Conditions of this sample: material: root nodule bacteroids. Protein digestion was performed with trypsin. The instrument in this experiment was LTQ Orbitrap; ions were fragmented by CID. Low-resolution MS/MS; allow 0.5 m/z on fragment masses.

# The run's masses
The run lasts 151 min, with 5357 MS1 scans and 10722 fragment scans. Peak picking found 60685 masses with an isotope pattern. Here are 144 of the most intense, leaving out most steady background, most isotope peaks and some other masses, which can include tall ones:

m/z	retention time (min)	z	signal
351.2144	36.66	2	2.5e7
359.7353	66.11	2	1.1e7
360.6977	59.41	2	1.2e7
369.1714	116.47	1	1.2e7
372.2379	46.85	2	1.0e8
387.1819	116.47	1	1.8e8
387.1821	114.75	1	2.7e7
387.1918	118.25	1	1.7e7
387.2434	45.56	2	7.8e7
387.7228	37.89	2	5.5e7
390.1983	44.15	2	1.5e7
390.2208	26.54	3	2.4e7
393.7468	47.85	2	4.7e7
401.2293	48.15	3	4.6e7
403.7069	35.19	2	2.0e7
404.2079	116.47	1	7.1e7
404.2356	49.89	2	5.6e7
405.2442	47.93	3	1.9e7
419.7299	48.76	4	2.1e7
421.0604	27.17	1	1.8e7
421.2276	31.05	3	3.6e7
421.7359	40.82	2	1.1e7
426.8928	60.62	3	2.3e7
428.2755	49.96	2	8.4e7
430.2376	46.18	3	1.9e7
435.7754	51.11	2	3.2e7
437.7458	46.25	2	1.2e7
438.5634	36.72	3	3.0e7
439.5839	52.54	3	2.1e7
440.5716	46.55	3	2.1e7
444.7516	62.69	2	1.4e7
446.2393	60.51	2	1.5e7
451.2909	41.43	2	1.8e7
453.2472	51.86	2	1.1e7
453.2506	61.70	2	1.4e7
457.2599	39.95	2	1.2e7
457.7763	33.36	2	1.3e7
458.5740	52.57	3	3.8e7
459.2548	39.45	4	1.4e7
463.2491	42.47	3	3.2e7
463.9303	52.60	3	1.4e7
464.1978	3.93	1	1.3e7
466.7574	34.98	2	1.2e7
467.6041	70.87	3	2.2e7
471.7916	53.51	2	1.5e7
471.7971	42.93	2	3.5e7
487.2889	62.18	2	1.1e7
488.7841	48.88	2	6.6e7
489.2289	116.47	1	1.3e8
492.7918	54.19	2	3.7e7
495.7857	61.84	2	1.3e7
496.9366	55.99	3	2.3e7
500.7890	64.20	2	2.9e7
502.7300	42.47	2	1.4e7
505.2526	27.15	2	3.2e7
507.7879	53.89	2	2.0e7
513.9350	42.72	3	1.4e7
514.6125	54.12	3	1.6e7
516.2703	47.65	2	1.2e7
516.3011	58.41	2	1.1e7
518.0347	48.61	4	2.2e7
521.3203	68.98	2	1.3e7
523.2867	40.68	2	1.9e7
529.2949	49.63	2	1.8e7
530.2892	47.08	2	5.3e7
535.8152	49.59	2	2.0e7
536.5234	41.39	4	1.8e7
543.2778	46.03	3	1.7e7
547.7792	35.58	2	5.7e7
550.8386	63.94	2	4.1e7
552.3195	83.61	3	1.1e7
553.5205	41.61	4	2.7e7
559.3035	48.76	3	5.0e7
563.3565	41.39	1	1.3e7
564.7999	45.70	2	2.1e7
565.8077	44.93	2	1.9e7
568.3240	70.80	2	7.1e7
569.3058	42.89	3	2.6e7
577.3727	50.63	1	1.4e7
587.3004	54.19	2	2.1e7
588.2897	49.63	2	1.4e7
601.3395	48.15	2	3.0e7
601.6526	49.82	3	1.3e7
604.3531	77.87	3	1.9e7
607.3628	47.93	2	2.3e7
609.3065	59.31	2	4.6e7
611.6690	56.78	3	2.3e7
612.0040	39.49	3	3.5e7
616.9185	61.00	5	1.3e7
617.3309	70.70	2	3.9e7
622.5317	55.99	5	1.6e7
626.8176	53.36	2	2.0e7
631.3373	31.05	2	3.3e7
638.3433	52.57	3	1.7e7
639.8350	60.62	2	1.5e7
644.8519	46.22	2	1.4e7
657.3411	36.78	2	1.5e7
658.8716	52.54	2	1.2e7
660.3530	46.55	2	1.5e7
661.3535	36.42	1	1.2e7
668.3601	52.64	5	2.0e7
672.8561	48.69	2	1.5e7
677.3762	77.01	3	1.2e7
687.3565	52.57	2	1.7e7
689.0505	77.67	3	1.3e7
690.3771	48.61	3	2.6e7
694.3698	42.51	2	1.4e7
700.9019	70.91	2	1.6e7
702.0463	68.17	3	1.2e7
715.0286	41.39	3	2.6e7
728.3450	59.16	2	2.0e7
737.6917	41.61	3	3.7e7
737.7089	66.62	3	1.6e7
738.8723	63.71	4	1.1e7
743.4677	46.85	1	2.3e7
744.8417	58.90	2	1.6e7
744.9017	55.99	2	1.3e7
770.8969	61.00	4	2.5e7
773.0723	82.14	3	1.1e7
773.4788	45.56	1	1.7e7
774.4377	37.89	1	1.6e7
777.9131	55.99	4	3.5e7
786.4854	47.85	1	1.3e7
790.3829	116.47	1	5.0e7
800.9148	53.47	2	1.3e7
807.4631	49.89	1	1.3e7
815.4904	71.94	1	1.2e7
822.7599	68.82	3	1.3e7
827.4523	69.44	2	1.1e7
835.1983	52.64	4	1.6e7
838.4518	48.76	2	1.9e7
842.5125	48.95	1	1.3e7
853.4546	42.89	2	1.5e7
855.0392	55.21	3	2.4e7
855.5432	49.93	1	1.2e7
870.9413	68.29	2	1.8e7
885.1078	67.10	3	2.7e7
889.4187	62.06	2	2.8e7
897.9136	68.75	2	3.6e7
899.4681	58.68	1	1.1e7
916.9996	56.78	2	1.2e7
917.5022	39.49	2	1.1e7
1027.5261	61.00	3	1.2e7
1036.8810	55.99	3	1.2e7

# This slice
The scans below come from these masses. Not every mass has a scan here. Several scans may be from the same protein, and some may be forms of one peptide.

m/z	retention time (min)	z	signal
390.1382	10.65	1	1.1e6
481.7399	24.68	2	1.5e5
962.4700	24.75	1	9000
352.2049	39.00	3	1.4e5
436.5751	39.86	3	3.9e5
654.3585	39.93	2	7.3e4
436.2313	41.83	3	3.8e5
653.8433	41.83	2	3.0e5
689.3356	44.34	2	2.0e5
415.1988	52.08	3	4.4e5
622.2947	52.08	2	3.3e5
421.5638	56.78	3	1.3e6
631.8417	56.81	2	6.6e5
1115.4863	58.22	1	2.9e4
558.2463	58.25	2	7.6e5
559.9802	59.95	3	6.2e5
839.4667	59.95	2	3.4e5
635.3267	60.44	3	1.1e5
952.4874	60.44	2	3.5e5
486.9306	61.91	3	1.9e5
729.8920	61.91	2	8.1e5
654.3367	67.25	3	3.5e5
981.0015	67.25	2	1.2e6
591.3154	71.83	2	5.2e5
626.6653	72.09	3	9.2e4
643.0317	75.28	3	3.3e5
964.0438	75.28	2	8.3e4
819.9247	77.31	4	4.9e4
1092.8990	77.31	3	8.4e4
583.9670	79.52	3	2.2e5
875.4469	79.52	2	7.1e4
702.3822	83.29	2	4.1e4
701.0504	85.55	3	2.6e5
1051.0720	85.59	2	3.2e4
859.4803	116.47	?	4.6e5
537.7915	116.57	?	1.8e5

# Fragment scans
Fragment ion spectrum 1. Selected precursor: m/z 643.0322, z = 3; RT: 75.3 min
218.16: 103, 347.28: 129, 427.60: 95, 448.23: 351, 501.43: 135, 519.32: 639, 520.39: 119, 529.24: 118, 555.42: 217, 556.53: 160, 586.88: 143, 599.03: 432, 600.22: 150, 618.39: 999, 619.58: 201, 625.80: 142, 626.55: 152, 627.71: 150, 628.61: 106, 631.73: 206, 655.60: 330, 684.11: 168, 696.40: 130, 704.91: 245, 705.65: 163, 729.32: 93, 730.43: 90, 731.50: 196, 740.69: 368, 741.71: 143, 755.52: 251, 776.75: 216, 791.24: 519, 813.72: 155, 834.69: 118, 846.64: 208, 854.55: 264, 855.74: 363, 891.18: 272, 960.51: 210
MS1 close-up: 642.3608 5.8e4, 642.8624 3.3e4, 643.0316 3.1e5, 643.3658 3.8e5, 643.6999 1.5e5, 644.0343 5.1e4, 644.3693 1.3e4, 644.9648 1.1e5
Peak annotations:
mz,ion
218.16,y_2
347.28,y_3
448.23,y_4
519.32,y_5
520.39,y_5 iso1
586.88,y_11++
599.03,b_11++
618.39,y_6
619.58,y_6 iso1
655.60,b_12++
684.11,y_13-H2O++
704.91,b_13++
731.50,y_7
740.69,b_14++
755.52,b_7
791.24,b_15++
834.69,y_16-H2O++
846.64,b_16-H2O++
854.55,b_8
855.74,b_16++
891.18,b_17++
960.51,y_9
Assignment: IKADDVIVIDNLVATEAK (secure, 99%)
Protein: a variant or close relative of Large ribosomal subunit protein uL4 (rplD, B5ZYT6)

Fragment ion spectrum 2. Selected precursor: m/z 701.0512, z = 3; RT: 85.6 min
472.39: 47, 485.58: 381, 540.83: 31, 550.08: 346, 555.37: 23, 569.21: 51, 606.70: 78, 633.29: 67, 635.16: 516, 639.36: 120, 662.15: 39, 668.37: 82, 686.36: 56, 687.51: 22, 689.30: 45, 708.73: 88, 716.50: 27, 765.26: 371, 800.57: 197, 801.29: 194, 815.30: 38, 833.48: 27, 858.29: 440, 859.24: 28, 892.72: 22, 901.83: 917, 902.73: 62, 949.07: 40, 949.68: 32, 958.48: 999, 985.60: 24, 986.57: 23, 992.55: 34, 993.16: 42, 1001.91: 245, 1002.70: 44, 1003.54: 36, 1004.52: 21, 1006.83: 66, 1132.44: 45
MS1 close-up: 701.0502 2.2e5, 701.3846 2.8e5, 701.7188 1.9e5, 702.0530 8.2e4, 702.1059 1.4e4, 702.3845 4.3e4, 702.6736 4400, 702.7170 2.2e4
Peak annotations:
mz,ion
472.39,y_4
485.58,y_8++
550.08,y_9++
555.37,b_6-H2O
635.16,y_11++
639.36,y_17+++
668.37,b_7-H2O or y_18+++
686.36,b_7
687.51,b_7 iso1
708.73,y_12++
716.50,y_6
765.26,y_13++
800.57,y_14++
833.48,b_8
858.29,y_15++
901.83,y_16++
958.48,y_17++
985.60,b_10-H2O
1001.91,y_18++
1132.44,b_11
Assignment: VSLSDAIFGLEPREDILAR (secure, 99%)
Protein: Large ribosomal subunit protein uL4 (rplD, B5ZYT6)

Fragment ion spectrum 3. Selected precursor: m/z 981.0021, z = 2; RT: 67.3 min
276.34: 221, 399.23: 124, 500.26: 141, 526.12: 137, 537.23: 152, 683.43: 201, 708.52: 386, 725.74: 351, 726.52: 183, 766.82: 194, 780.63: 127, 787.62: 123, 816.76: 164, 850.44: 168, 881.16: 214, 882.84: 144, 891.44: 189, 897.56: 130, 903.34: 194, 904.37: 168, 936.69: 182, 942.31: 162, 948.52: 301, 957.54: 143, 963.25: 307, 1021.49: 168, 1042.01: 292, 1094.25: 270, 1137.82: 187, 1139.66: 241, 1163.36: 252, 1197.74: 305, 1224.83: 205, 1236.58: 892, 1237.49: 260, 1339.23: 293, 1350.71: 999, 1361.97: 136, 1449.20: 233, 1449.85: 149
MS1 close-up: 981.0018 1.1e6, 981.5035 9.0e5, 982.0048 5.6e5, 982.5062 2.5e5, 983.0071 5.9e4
Peak annotations:
mz,ion
399.23,b_4
537.23,y_5
708.52,b_7-NH3
725.74,y_14++ or b_7
1137.82,b_11
1139.66,y_11
1236.58,y_12
1237.49,y_12 iso1
1350.71,y_13
1449.85,y_14
Assignment: VDAIIVNPVDTDATTAMSK (probable, 90%)
Protein: Rhizopine-binding protein (A4A59_07140, A0A154IR94)

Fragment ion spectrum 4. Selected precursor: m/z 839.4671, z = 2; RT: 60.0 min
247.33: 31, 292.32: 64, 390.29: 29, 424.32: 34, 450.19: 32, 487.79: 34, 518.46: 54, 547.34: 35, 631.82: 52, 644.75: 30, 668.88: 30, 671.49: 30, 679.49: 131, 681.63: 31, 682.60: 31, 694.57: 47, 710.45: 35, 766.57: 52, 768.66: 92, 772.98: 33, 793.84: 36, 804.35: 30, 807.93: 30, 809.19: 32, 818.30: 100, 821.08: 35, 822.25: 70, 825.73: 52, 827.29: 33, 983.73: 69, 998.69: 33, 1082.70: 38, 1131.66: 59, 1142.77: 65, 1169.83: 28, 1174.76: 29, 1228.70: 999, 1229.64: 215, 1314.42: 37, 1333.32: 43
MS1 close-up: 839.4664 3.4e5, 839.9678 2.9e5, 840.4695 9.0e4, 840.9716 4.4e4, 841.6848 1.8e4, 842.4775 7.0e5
Peak annotations:
mz,ion
450.19,b_4
547.34,b_5
671.49,y_7
710.45,b_6
768.66,y_8
1131.66,y_11
1174.76,b_11-NH3
1228.70,y_12
1229.64,y_12 iso1
Assignment: SAYKPYEAPIAAAVVK (secure, 99%)
Protein: Phasin family protein (A4U53_35410, A0A179BAD9)

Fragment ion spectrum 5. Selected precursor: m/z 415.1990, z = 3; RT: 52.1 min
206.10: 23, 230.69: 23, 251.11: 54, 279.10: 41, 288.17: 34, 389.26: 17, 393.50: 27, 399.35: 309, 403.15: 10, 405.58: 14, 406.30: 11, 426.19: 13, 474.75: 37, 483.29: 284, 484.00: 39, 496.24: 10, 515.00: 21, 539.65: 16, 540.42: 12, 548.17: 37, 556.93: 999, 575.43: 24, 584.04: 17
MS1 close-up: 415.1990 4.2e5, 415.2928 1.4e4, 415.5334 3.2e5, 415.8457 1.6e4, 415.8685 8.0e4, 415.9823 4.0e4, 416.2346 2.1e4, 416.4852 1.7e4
Peak annotations:
mz,ion
230.69,y_4++
251.11,a_2
288.17,y_5++
483.29,y_8++
556.93,y_9++
575.43,y_5
Assignment: MFNFEDANKK (secure, 99%)
Protein: Phasin family protein (A4U53_35410, A0A179BAD9)

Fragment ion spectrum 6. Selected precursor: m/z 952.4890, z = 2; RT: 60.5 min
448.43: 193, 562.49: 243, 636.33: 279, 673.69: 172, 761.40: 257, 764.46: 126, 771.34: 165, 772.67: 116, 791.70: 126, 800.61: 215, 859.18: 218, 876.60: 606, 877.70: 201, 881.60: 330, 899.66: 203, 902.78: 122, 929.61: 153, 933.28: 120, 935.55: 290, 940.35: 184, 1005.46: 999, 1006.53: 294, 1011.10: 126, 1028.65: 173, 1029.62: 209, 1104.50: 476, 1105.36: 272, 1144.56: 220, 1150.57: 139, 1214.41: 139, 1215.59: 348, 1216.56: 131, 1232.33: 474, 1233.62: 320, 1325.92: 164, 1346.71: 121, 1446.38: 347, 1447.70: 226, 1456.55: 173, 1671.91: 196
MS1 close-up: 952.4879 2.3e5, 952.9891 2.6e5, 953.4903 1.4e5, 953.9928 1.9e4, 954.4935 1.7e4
Peak annotations:
mz,ion
448.43,y_4
562.49,y_5
673.69,y_12++
761.40,y_7
764.46,y_14-H2O++
772.67,a_8
800.61,b_8
876.60,y_8
877.70,y_8 iso1
881.60,b_9-H2O
899.66,b_9
1005.46,y_9
1006.53,y_9 iso1
1028.65,b_10
1104.50,y_10
1105.36,y_10 iso1
1215.59,y_11-NH3
1216.56,y_11-NH3 iso1
1232.33,y_11
1671.91,y_16-H2O
Assignment: TLSGVTLQVEDAQNDVSK (secure, 99%)
Protein: Rhizopine-binding protein (A4A59_07140, A0A154IR94)

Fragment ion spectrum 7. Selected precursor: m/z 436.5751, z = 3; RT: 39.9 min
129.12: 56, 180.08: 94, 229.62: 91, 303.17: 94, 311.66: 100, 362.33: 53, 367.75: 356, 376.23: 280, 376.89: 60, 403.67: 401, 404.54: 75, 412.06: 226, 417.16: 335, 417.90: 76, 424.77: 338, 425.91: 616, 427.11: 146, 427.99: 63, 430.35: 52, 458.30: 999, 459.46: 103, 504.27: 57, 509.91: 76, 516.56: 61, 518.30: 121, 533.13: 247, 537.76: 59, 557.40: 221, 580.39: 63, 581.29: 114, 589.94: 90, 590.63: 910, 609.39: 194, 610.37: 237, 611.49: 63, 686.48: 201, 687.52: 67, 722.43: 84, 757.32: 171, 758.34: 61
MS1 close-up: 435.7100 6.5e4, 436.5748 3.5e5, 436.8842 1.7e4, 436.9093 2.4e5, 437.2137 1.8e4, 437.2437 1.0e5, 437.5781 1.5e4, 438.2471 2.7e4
Peak annotations:
mz,ion
229.62,y_4++
311.66,b_6++
376.23,b_7++
425.91,b_8++
458.30,y_4
459.46,y_4 iso1
504.27,y_9++
533.13,y_10++
557.40,y_5
590.63,y_11++
686.48,y_6
687.52,y_6 iso1
Assignment: KDGALHEVPSVR (secure, 99%)
Protein: Acetyl-CoA acetyltransferase (A4A59_28895, A0A154IBY4)

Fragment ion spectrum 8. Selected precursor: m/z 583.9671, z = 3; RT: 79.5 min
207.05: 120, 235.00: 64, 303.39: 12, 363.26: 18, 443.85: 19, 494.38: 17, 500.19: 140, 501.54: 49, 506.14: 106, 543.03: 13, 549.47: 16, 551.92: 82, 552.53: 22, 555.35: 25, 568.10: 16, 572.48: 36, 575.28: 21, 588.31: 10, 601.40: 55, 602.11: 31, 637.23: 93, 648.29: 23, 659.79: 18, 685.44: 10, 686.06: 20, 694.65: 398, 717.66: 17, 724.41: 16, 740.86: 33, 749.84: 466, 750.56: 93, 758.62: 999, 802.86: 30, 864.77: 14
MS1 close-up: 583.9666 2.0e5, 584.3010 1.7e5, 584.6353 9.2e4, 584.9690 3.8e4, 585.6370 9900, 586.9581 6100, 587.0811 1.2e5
Peak annotations:
mz,ion
207.05,a_2
235.00,b_2
500.19,y_14-H2O+++
501.54,y_9++
506.14,y_14+++
551.92,y_10++
555.35,y_15+++
601.40,y_11++
637.23,y_12++
648.29,b_6
694.65,y_13++
758.62,y_14++
802.86,b_15++
Assignment: SFQDAVTHFETLAGVK (secure, 99%)
Protein: Phasin family protein (A4U53_35410, A0A179BAD9)

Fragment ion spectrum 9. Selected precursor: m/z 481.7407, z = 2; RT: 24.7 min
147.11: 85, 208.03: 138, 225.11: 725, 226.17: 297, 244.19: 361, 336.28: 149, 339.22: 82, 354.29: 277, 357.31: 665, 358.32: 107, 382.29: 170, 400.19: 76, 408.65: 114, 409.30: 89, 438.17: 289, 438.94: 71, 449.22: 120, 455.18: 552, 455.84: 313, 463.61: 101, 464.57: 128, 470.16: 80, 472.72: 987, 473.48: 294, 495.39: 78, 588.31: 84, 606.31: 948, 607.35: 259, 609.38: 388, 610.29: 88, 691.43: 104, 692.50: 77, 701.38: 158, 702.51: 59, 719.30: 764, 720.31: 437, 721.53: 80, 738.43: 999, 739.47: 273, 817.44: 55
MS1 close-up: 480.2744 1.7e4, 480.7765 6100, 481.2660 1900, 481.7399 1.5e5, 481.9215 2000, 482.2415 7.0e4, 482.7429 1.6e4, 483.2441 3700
Peak annotations:
mz,ion
147.11,y_1
225.11,b_2
244.19,y_2
336.28,b_3-H2O
339.22,y_3-H2O
354.29,b_3
357.31,y_3
358.32,y_3 iso1
472.72,prec-H2O++
588.31,b_5-H2O
606.31,b_5
607.35,b_5 iso1
609.38,y_5
610.29,y_5 iso1
701.38,b_6-H2O
702.51,b_6-H2O iso1
719.30,b_6
720.31,b_6 iso1
738.43,y_6
739.47,y_6 iso1
Assignment: SHEHDLPK (secure, 99%)
Protein: Large ribosomal subunit protein uL4 (rplD, B5ZYT6)

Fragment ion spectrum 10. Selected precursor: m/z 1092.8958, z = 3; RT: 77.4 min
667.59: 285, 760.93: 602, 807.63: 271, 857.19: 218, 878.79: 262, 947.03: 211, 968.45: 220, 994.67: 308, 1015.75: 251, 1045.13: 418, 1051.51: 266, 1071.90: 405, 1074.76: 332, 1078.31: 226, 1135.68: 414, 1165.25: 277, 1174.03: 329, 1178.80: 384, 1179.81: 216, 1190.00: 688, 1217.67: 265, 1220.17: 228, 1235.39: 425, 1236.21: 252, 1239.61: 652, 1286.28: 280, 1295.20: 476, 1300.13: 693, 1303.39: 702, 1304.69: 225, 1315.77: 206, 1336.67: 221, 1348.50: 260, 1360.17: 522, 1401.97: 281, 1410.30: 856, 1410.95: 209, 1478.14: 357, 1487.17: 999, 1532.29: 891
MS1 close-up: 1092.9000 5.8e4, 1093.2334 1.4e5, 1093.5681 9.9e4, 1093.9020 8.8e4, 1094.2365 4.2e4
Peak annotations:
mz,ion
807.63,y_7
968.45,y_17++
1071.90,b_20++
1135.68,y_10
1190.00,y_21++
1235.39,b_23++
1239.61,y_22++
1300.13,b_24++
1303.39,y_23++
1360.17,y_24++
1410.30,y_25++
1487.17,b_27++
Assignment: TLSGVTLQVEDAQNDVSKQQSQIQNFIASK (probable, 90%)
Protein: Rhizopine-binding protein (A4A59_07140, A0A154IR94)

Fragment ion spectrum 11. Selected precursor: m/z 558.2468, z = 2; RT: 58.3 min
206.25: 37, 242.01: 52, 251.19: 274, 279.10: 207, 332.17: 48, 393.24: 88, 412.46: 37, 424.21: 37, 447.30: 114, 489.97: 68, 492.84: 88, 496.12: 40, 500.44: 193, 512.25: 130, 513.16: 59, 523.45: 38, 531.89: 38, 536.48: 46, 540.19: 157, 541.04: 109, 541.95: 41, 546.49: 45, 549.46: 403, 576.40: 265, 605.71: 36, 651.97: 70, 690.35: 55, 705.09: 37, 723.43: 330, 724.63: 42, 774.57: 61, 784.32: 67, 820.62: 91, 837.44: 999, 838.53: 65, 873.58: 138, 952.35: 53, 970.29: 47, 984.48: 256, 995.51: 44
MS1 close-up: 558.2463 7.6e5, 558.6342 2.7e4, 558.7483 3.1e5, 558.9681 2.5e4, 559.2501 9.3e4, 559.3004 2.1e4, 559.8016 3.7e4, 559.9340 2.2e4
Peak annotations:
mz,ion
251.19,a_2
279.10,b_2
332.17,y_3
393.24,b_3
447.30,y_4
492.84,y_8++
512.25,a_4
540.19,b_4
549.46,prec-H2O++
576.40,y_5
723.43,y_6
784.32,b_6
837.44,y_7
838.53,y_7 iso1
952.35,b_8-NH3
984.48,y_8
Assignment: MFNFEDANK (secure, 99%)
Protein: Phasin family protein (A4U53_35410, A0A179BAD9)

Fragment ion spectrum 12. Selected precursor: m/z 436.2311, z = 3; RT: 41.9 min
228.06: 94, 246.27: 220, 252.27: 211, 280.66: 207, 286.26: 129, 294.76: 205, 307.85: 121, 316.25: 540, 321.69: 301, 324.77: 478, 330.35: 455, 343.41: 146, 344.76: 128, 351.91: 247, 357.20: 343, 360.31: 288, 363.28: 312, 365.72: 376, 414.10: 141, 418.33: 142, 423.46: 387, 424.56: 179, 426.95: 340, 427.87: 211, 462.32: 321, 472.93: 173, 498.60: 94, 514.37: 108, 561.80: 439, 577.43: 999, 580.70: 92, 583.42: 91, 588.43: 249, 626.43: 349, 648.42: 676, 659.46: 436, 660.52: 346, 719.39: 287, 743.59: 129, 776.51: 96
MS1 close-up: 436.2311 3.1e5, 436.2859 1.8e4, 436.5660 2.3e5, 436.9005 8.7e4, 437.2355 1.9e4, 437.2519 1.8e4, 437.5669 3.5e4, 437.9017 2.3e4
Peak annotations:
mz,ion
286.26,b_2-H2O
294.76,b_5++
324.77,y_6++
330.35,b_6++
360.31,y_7++
363.28,y_3
365.72,b_7++
418.33,b_3
423.46,b_8++
462.32,y_4
472.93,b_9++
514.37,b_4-NH3
577.43,y_5
580.70,y_11++ or b_11++
588.43,b_5
648.42,y_6
659.46,b_6
719.39,y_7
776.51,y_8
Assignment: FRNLGAADVSEK (secure, 99%)
Protein: Inositol-1-monophosphatase (CUJ84_Chr002423, A0A2K9Z3H7)

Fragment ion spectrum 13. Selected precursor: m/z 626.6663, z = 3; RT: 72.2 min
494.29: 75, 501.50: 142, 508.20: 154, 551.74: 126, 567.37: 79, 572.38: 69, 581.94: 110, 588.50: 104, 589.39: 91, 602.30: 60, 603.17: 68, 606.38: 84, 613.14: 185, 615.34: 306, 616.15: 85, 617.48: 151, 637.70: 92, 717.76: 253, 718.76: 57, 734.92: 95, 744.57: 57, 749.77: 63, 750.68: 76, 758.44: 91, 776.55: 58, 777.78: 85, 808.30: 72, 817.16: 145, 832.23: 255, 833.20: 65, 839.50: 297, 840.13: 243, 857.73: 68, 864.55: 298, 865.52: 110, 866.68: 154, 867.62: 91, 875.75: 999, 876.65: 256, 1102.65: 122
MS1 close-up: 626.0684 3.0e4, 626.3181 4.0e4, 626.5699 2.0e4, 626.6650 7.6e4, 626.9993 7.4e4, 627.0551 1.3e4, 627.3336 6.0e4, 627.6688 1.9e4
Compared with scan 8, the neutral mass is about 128.10 Da heavier. The peaks in common include scan 8's y_9++ and y_10++. Shifted by that mass: that scan's b_6 to 776.55 (b_7 here).
Peak annotations:
mz,ion
501.50,y_9++
508.20,b_9++
551.74,y_10++
588.50,y_6
606.38,b_5
758.44,y_14++ or b_7-H2O
776.55,b_7
817.16,b_15++
832.23,y_15++
857.73,b_16-H2O++
864.55,y_8
865.52,y_8 iso1
866.68,b_16++ or y_16-H2O++
875.75,y_16++
1102.65,y_10
Assignment: KSFQDAVTHFETLAGVK (secure, 99%)
Protein: Phasin family protein (A4U53_35410, A0A179BAD9)

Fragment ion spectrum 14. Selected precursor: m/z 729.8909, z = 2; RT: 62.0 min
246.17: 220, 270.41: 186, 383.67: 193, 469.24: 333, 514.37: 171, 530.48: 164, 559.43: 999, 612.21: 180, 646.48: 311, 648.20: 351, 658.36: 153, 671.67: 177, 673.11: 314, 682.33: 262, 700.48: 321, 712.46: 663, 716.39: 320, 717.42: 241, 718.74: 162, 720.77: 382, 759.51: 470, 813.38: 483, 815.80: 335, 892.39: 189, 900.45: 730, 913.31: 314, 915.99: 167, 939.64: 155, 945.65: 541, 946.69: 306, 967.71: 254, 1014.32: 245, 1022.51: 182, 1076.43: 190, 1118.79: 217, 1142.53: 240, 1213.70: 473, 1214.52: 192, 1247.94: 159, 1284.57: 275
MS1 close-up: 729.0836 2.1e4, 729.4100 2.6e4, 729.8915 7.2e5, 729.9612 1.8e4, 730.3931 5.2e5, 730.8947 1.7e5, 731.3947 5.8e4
Peak annotations:
mz,ion
246.17,y_2
270.41,b_3
514.37,b_5
559.43,y_5
646.48,y_6
682.33,b_7-H2O
700.48,b_7
720.77,prec-H2O++
759.51,y_7
813.38,b_8
900.45,b_9
945.65,y_9
946.69,y_9 iso1
1076.43,y_10
1142.53,b_11
1213.70,b_12
1214.52,b_12 iso1
1284.57,b_13
Assignment: AVVIMGELSNQAAR (secure, 99%)
Protein: Rhizopine-binding protein (A4A59_07140, A0A154IR94)

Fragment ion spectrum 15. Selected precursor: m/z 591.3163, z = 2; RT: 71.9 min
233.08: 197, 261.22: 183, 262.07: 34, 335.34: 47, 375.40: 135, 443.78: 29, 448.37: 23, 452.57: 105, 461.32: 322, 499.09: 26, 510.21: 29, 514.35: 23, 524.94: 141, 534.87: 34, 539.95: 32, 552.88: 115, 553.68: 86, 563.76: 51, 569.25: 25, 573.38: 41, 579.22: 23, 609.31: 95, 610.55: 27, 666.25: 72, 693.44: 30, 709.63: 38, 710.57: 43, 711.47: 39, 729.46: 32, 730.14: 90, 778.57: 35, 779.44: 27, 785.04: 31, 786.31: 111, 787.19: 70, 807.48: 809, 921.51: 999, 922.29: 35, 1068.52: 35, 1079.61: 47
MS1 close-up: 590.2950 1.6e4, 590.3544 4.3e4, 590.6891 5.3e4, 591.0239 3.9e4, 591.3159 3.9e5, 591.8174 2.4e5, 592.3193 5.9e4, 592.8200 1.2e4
Peak annotations:
mz,ion
233.08,a_2
261.22,b_2
335.34,y_3
375.40,b_3
448.37,y_4
452.57,y_8-H2O++
461.32,y_8++
534.87,y_9++
569.25,b_5-H2O
693.44,y_6-NH3
710.57,y_6
807.48,y_7
921.51,y_8
1068.52,y_9
Assignment: LFNPDFLTSK (secure, 99%)
Protein: Cysteine synthase A (A4U53_09405, A0A179BBB3)

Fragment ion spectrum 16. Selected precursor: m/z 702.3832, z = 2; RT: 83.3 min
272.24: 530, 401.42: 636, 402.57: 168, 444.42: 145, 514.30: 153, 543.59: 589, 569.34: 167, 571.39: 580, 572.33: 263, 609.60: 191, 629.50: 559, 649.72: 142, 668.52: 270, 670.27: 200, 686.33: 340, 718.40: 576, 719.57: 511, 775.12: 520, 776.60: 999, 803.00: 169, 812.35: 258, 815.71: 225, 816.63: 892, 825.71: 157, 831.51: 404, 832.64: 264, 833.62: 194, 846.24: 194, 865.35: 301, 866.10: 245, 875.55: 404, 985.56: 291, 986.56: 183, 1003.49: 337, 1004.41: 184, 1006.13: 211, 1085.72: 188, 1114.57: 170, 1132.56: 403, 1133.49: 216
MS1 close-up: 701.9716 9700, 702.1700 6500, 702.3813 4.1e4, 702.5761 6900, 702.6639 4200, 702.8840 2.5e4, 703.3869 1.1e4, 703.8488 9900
Compared with scan 2, this peptide measures about 697.38 Da lighter. Shared peaks include scan 2's b_7 and b_11. Moved by the same mass, divided by the ion's charge: scan 2's y_17++ to 609.60 (y_11++ here).
Peak annotations:
mz,ion
272.24,a_3 or y_2
401.42,y_3
402.57,y_3 iso1
514.30,y_4
571.39,y_5
572.33,y_5 iso1
609.60,y_11++
686.33,b_7
718.40,y_6
831.51,y_7
832.64,y_7 iso1
985.56,b_10-H2O
986.56,b_10-H2O iso1
1003.49,b_10
1004.41,b_10 iso1
1114.57,b_11-H2O
1132.56,b_11
1133.49,b_11 iso1
Assignment: VSLSDAIFGLEPR (secure, 99%)
Protein: Large ribosomal subunit protein uL4 (rplD, B5ZYT6)

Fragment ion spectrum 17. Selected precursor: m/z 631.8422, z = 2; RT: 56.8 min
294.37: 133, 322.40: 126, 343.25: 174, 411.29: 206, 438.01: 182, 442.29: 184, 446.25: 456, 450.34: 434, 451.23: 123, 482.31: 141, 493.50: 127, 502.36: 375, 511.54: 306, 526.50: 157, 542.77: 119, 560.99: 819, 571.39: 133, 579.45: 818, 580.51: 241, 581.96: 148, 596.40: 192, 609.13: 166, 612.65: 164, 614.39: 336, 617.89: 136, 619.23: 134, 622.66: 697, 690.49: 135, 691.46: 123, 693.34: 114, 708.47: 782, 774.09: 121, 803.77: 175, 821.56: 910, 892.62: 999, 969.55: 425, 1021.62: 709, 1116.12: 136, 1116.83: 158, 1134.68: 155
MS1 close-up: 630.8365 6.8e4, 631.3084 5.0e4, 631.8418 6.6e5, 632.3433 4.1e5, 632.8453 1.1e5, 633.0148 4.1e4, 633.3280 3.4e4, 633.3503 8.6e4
Peak annotations:
mz,ion
294.37,y_2
343.25,a_4
411.29,y_6++
438.01,y_7-H2O++
442.29,b_5
450.34,y_3
451.23,y_3 iso1
511.54,y_8++
560.99,y_9++
579.45,y_4
580.51,y_4 iso1
596.40,y_10++
622.66,prec-H2O++
690.49,y_5-H2O
708.47,y_5
821.56,y_6
892.62,y_7
969.55,b_9
1021.62,y_8
Assignment: AAVEALEERFK (secure, 99%)
Protein: Large ribosomal subunit protein uL4 (rplD, B5ZYT6)

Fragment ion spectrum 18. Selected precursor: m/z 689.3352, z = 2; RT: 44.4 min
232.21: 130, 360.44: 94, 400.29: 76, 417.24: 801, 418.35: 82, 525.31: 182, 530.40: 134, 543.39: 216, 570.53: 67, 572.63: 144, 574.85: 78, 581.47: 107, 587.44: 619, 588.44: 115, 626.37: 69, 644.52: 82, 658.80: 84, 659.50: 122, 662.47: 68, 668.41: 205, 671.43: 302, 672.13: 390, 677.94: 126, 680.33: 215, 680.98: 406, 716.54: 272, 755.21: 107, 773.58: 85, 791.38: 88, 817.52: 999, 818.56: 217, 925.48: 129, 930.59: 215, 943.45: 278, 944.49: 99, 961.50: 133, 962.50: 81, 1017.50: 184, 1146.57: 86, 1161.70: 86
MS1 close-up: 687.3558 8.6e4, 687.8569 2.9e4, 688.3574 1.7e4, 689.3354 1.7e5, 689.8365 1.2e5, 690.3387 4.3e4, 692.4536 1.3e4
Peak annotations:
mz,ion
232.21,y_2
360.44,y_3
417.24,y_4
418.35,y_4 iso1
530.40,y_5
543.39,b_6-H2O
570.53,y_6-NH3
581.47,y_12++
587.44,y_6
588.44,y_6 iso1
662.47,b_7
680.33,prec-H2O++
716.54,y_7
791.38,b_8
817.52,y_8
818.56,y_8 iso1
930.59,y_9
943.45,b_10-H2O
944.49,b_10-H2O iso1
961.50,b_10
962.50,b_10 iso1
1017.50,y_10
1146.57,b_12
1161.70,y_12
Assignment: SEGSSITEGIGQGR (secure, 99%)
Protein: Cysteine synthase A (A4U53_09405, A0A179BBB3)

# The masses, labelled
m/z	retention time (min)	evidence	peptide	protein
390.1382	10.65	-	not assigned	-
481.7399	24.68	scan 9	SHEHDLPK	rplD
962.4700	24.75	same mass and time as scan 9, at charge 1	SHEHDLPK	rplD
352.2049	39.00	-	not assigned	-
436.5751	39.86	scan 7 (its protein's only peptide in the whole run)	KDGALHEVPSVR	Acetyl-CoA acetyltransferase (A0A154IBY4) (rests on one peptide)
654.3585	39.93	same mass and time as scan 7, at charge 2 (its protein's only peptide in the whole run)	KDGALHEVPSVR	Acetyl-CoA acetyltransferase (A0A154IBY4) (rests on one peptide)
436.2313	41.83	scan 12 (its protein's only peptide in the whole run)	FRNLGAADVSEK	Inositol-1-monophosphatase (A0A2K9Z3H7) (rests on one peptide)
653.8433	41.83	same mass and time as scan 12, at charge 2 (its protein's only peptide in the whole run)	FRNLGAADVSEK	Inositol-1-monophosphatase (A0A2K9Z3H7) (rests on one peptide)
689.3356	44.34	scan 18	SEGSSITEGIGQGR	Cysteine synthase A (A0A179BBB3)
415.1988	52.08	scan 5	MFNFEDANKK	Phasin family protein (A0A179BAD9)
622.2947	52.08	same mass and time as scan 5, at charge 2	MFNFEDANKK	Phasin family protein (A0A179BAD9)
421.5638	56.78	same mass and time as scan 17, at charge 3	AAVEALEERFK	rplD
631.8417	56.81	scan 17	AAVEALEERFK	rplD
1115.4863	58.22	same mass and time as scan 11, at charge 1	MFNFEDANK	Phasin family protein (A0A179BAD9)
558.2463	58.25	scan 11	MFNFEDANK	Phasin family protein (A0A179BAD9)
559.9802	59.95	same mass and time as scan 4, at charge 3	SAYKPYEAPIAAAVVK	Phasin family protein (A0A179BAD9)
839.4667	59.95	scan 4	SAYKPYEAPIAAAVVK	Phasin family protein (A0A179BAD9)
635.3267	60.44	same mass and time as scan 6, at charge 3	TLSGVTLQVEDAQNDVSK	Rhizopine-binding protein (A0A154IR94)
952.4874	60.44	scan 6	TLSGVTLQVEDAQNDVSK	Rhizopine-binding protein (A0A154IR94)
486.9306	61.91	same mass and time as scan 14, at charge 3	AVVIMGELSNQAAR	Rhizopine-binding protein (A0A154IR94)
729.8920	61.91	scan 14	AVVIMGELSNQAAR	Rhizopine-binding protein (A0A154IR94)
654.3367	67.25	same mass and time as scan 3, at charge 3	VDAIIVNPVDTDATTAMSK	Rhizopine-binding protein (A0A154IR94)
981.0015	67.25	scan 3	VDAIIVNPVDTDATTAMSK	Rhizopine-binding protein (A0A154IR94)
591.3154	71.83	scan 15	LFNPDFLTSK	Cysteine synthase A (A0A179BBB3)
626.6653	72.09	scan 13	KSFQDAVTHFETLAGVK	Phasin family protein (A0A179BAD9)
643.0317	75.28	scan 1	IKADDVIVIDNLVATEAK	a variant or close relative of rplD
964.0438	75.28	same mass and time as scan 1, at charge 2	IKADDVIVIDNLVATEAK	a variant or close relative of rplD
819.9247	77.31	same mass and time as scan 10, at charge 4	TLSGVTLQVEDAQNDVSKQQSQIQNFIASK	Rhizopine-binding protein (A0A154IR94)
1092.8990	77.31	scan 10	TLSGVTLQVEDAQNDVSKQQSQIQNFIASK	Rhizopine-binding protein (A0A154IR94)
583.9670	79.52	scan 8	SFQDAVTHFETLAGVK	Phasin family protein (A0A179BAD9)
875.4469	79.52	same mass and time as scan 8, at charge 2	SFQDAVTHFETLAGVK	Phasin family protein (A0A179BAD9)
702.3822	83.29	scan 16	VSLSDAIFGLEPR	rplD
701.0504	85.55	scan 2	VSLSDAIFGLEPREDILAR	rplD
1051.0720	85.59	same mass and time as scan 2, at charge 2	VSLSDAIFGLEPREDILAR	rplD
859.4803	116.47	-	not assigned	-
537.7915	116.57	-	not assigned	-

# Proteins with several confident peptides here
- Scans 1, 2, 9, 16 and 17: 5 peptides of Large ribosomal subunit protein uL4 (rplD, B5ZYT6) or of its close relatives.
- Scans 3, 6, 10 and 14: 4 peptides of Rhizopine-binding protein (A4A59_07140, A0A154IR94). These scans cover residues 48-96 and 150-163 of its 309 residues.
- Scans 4, 5, 8, 11 and 13: 5 peptides of Phasin family protein (A4U53_35410, A0A179BAD9). These scans cover residues 1-10, 42-58 and 95-110 of its 123 residues.
- Scans 15 and 18: 2 peptides of Cysteine synthase A (A4U53_09405, A0A179BBB3). These scans cover residues 227-240 and 315-324 of its 345 residues.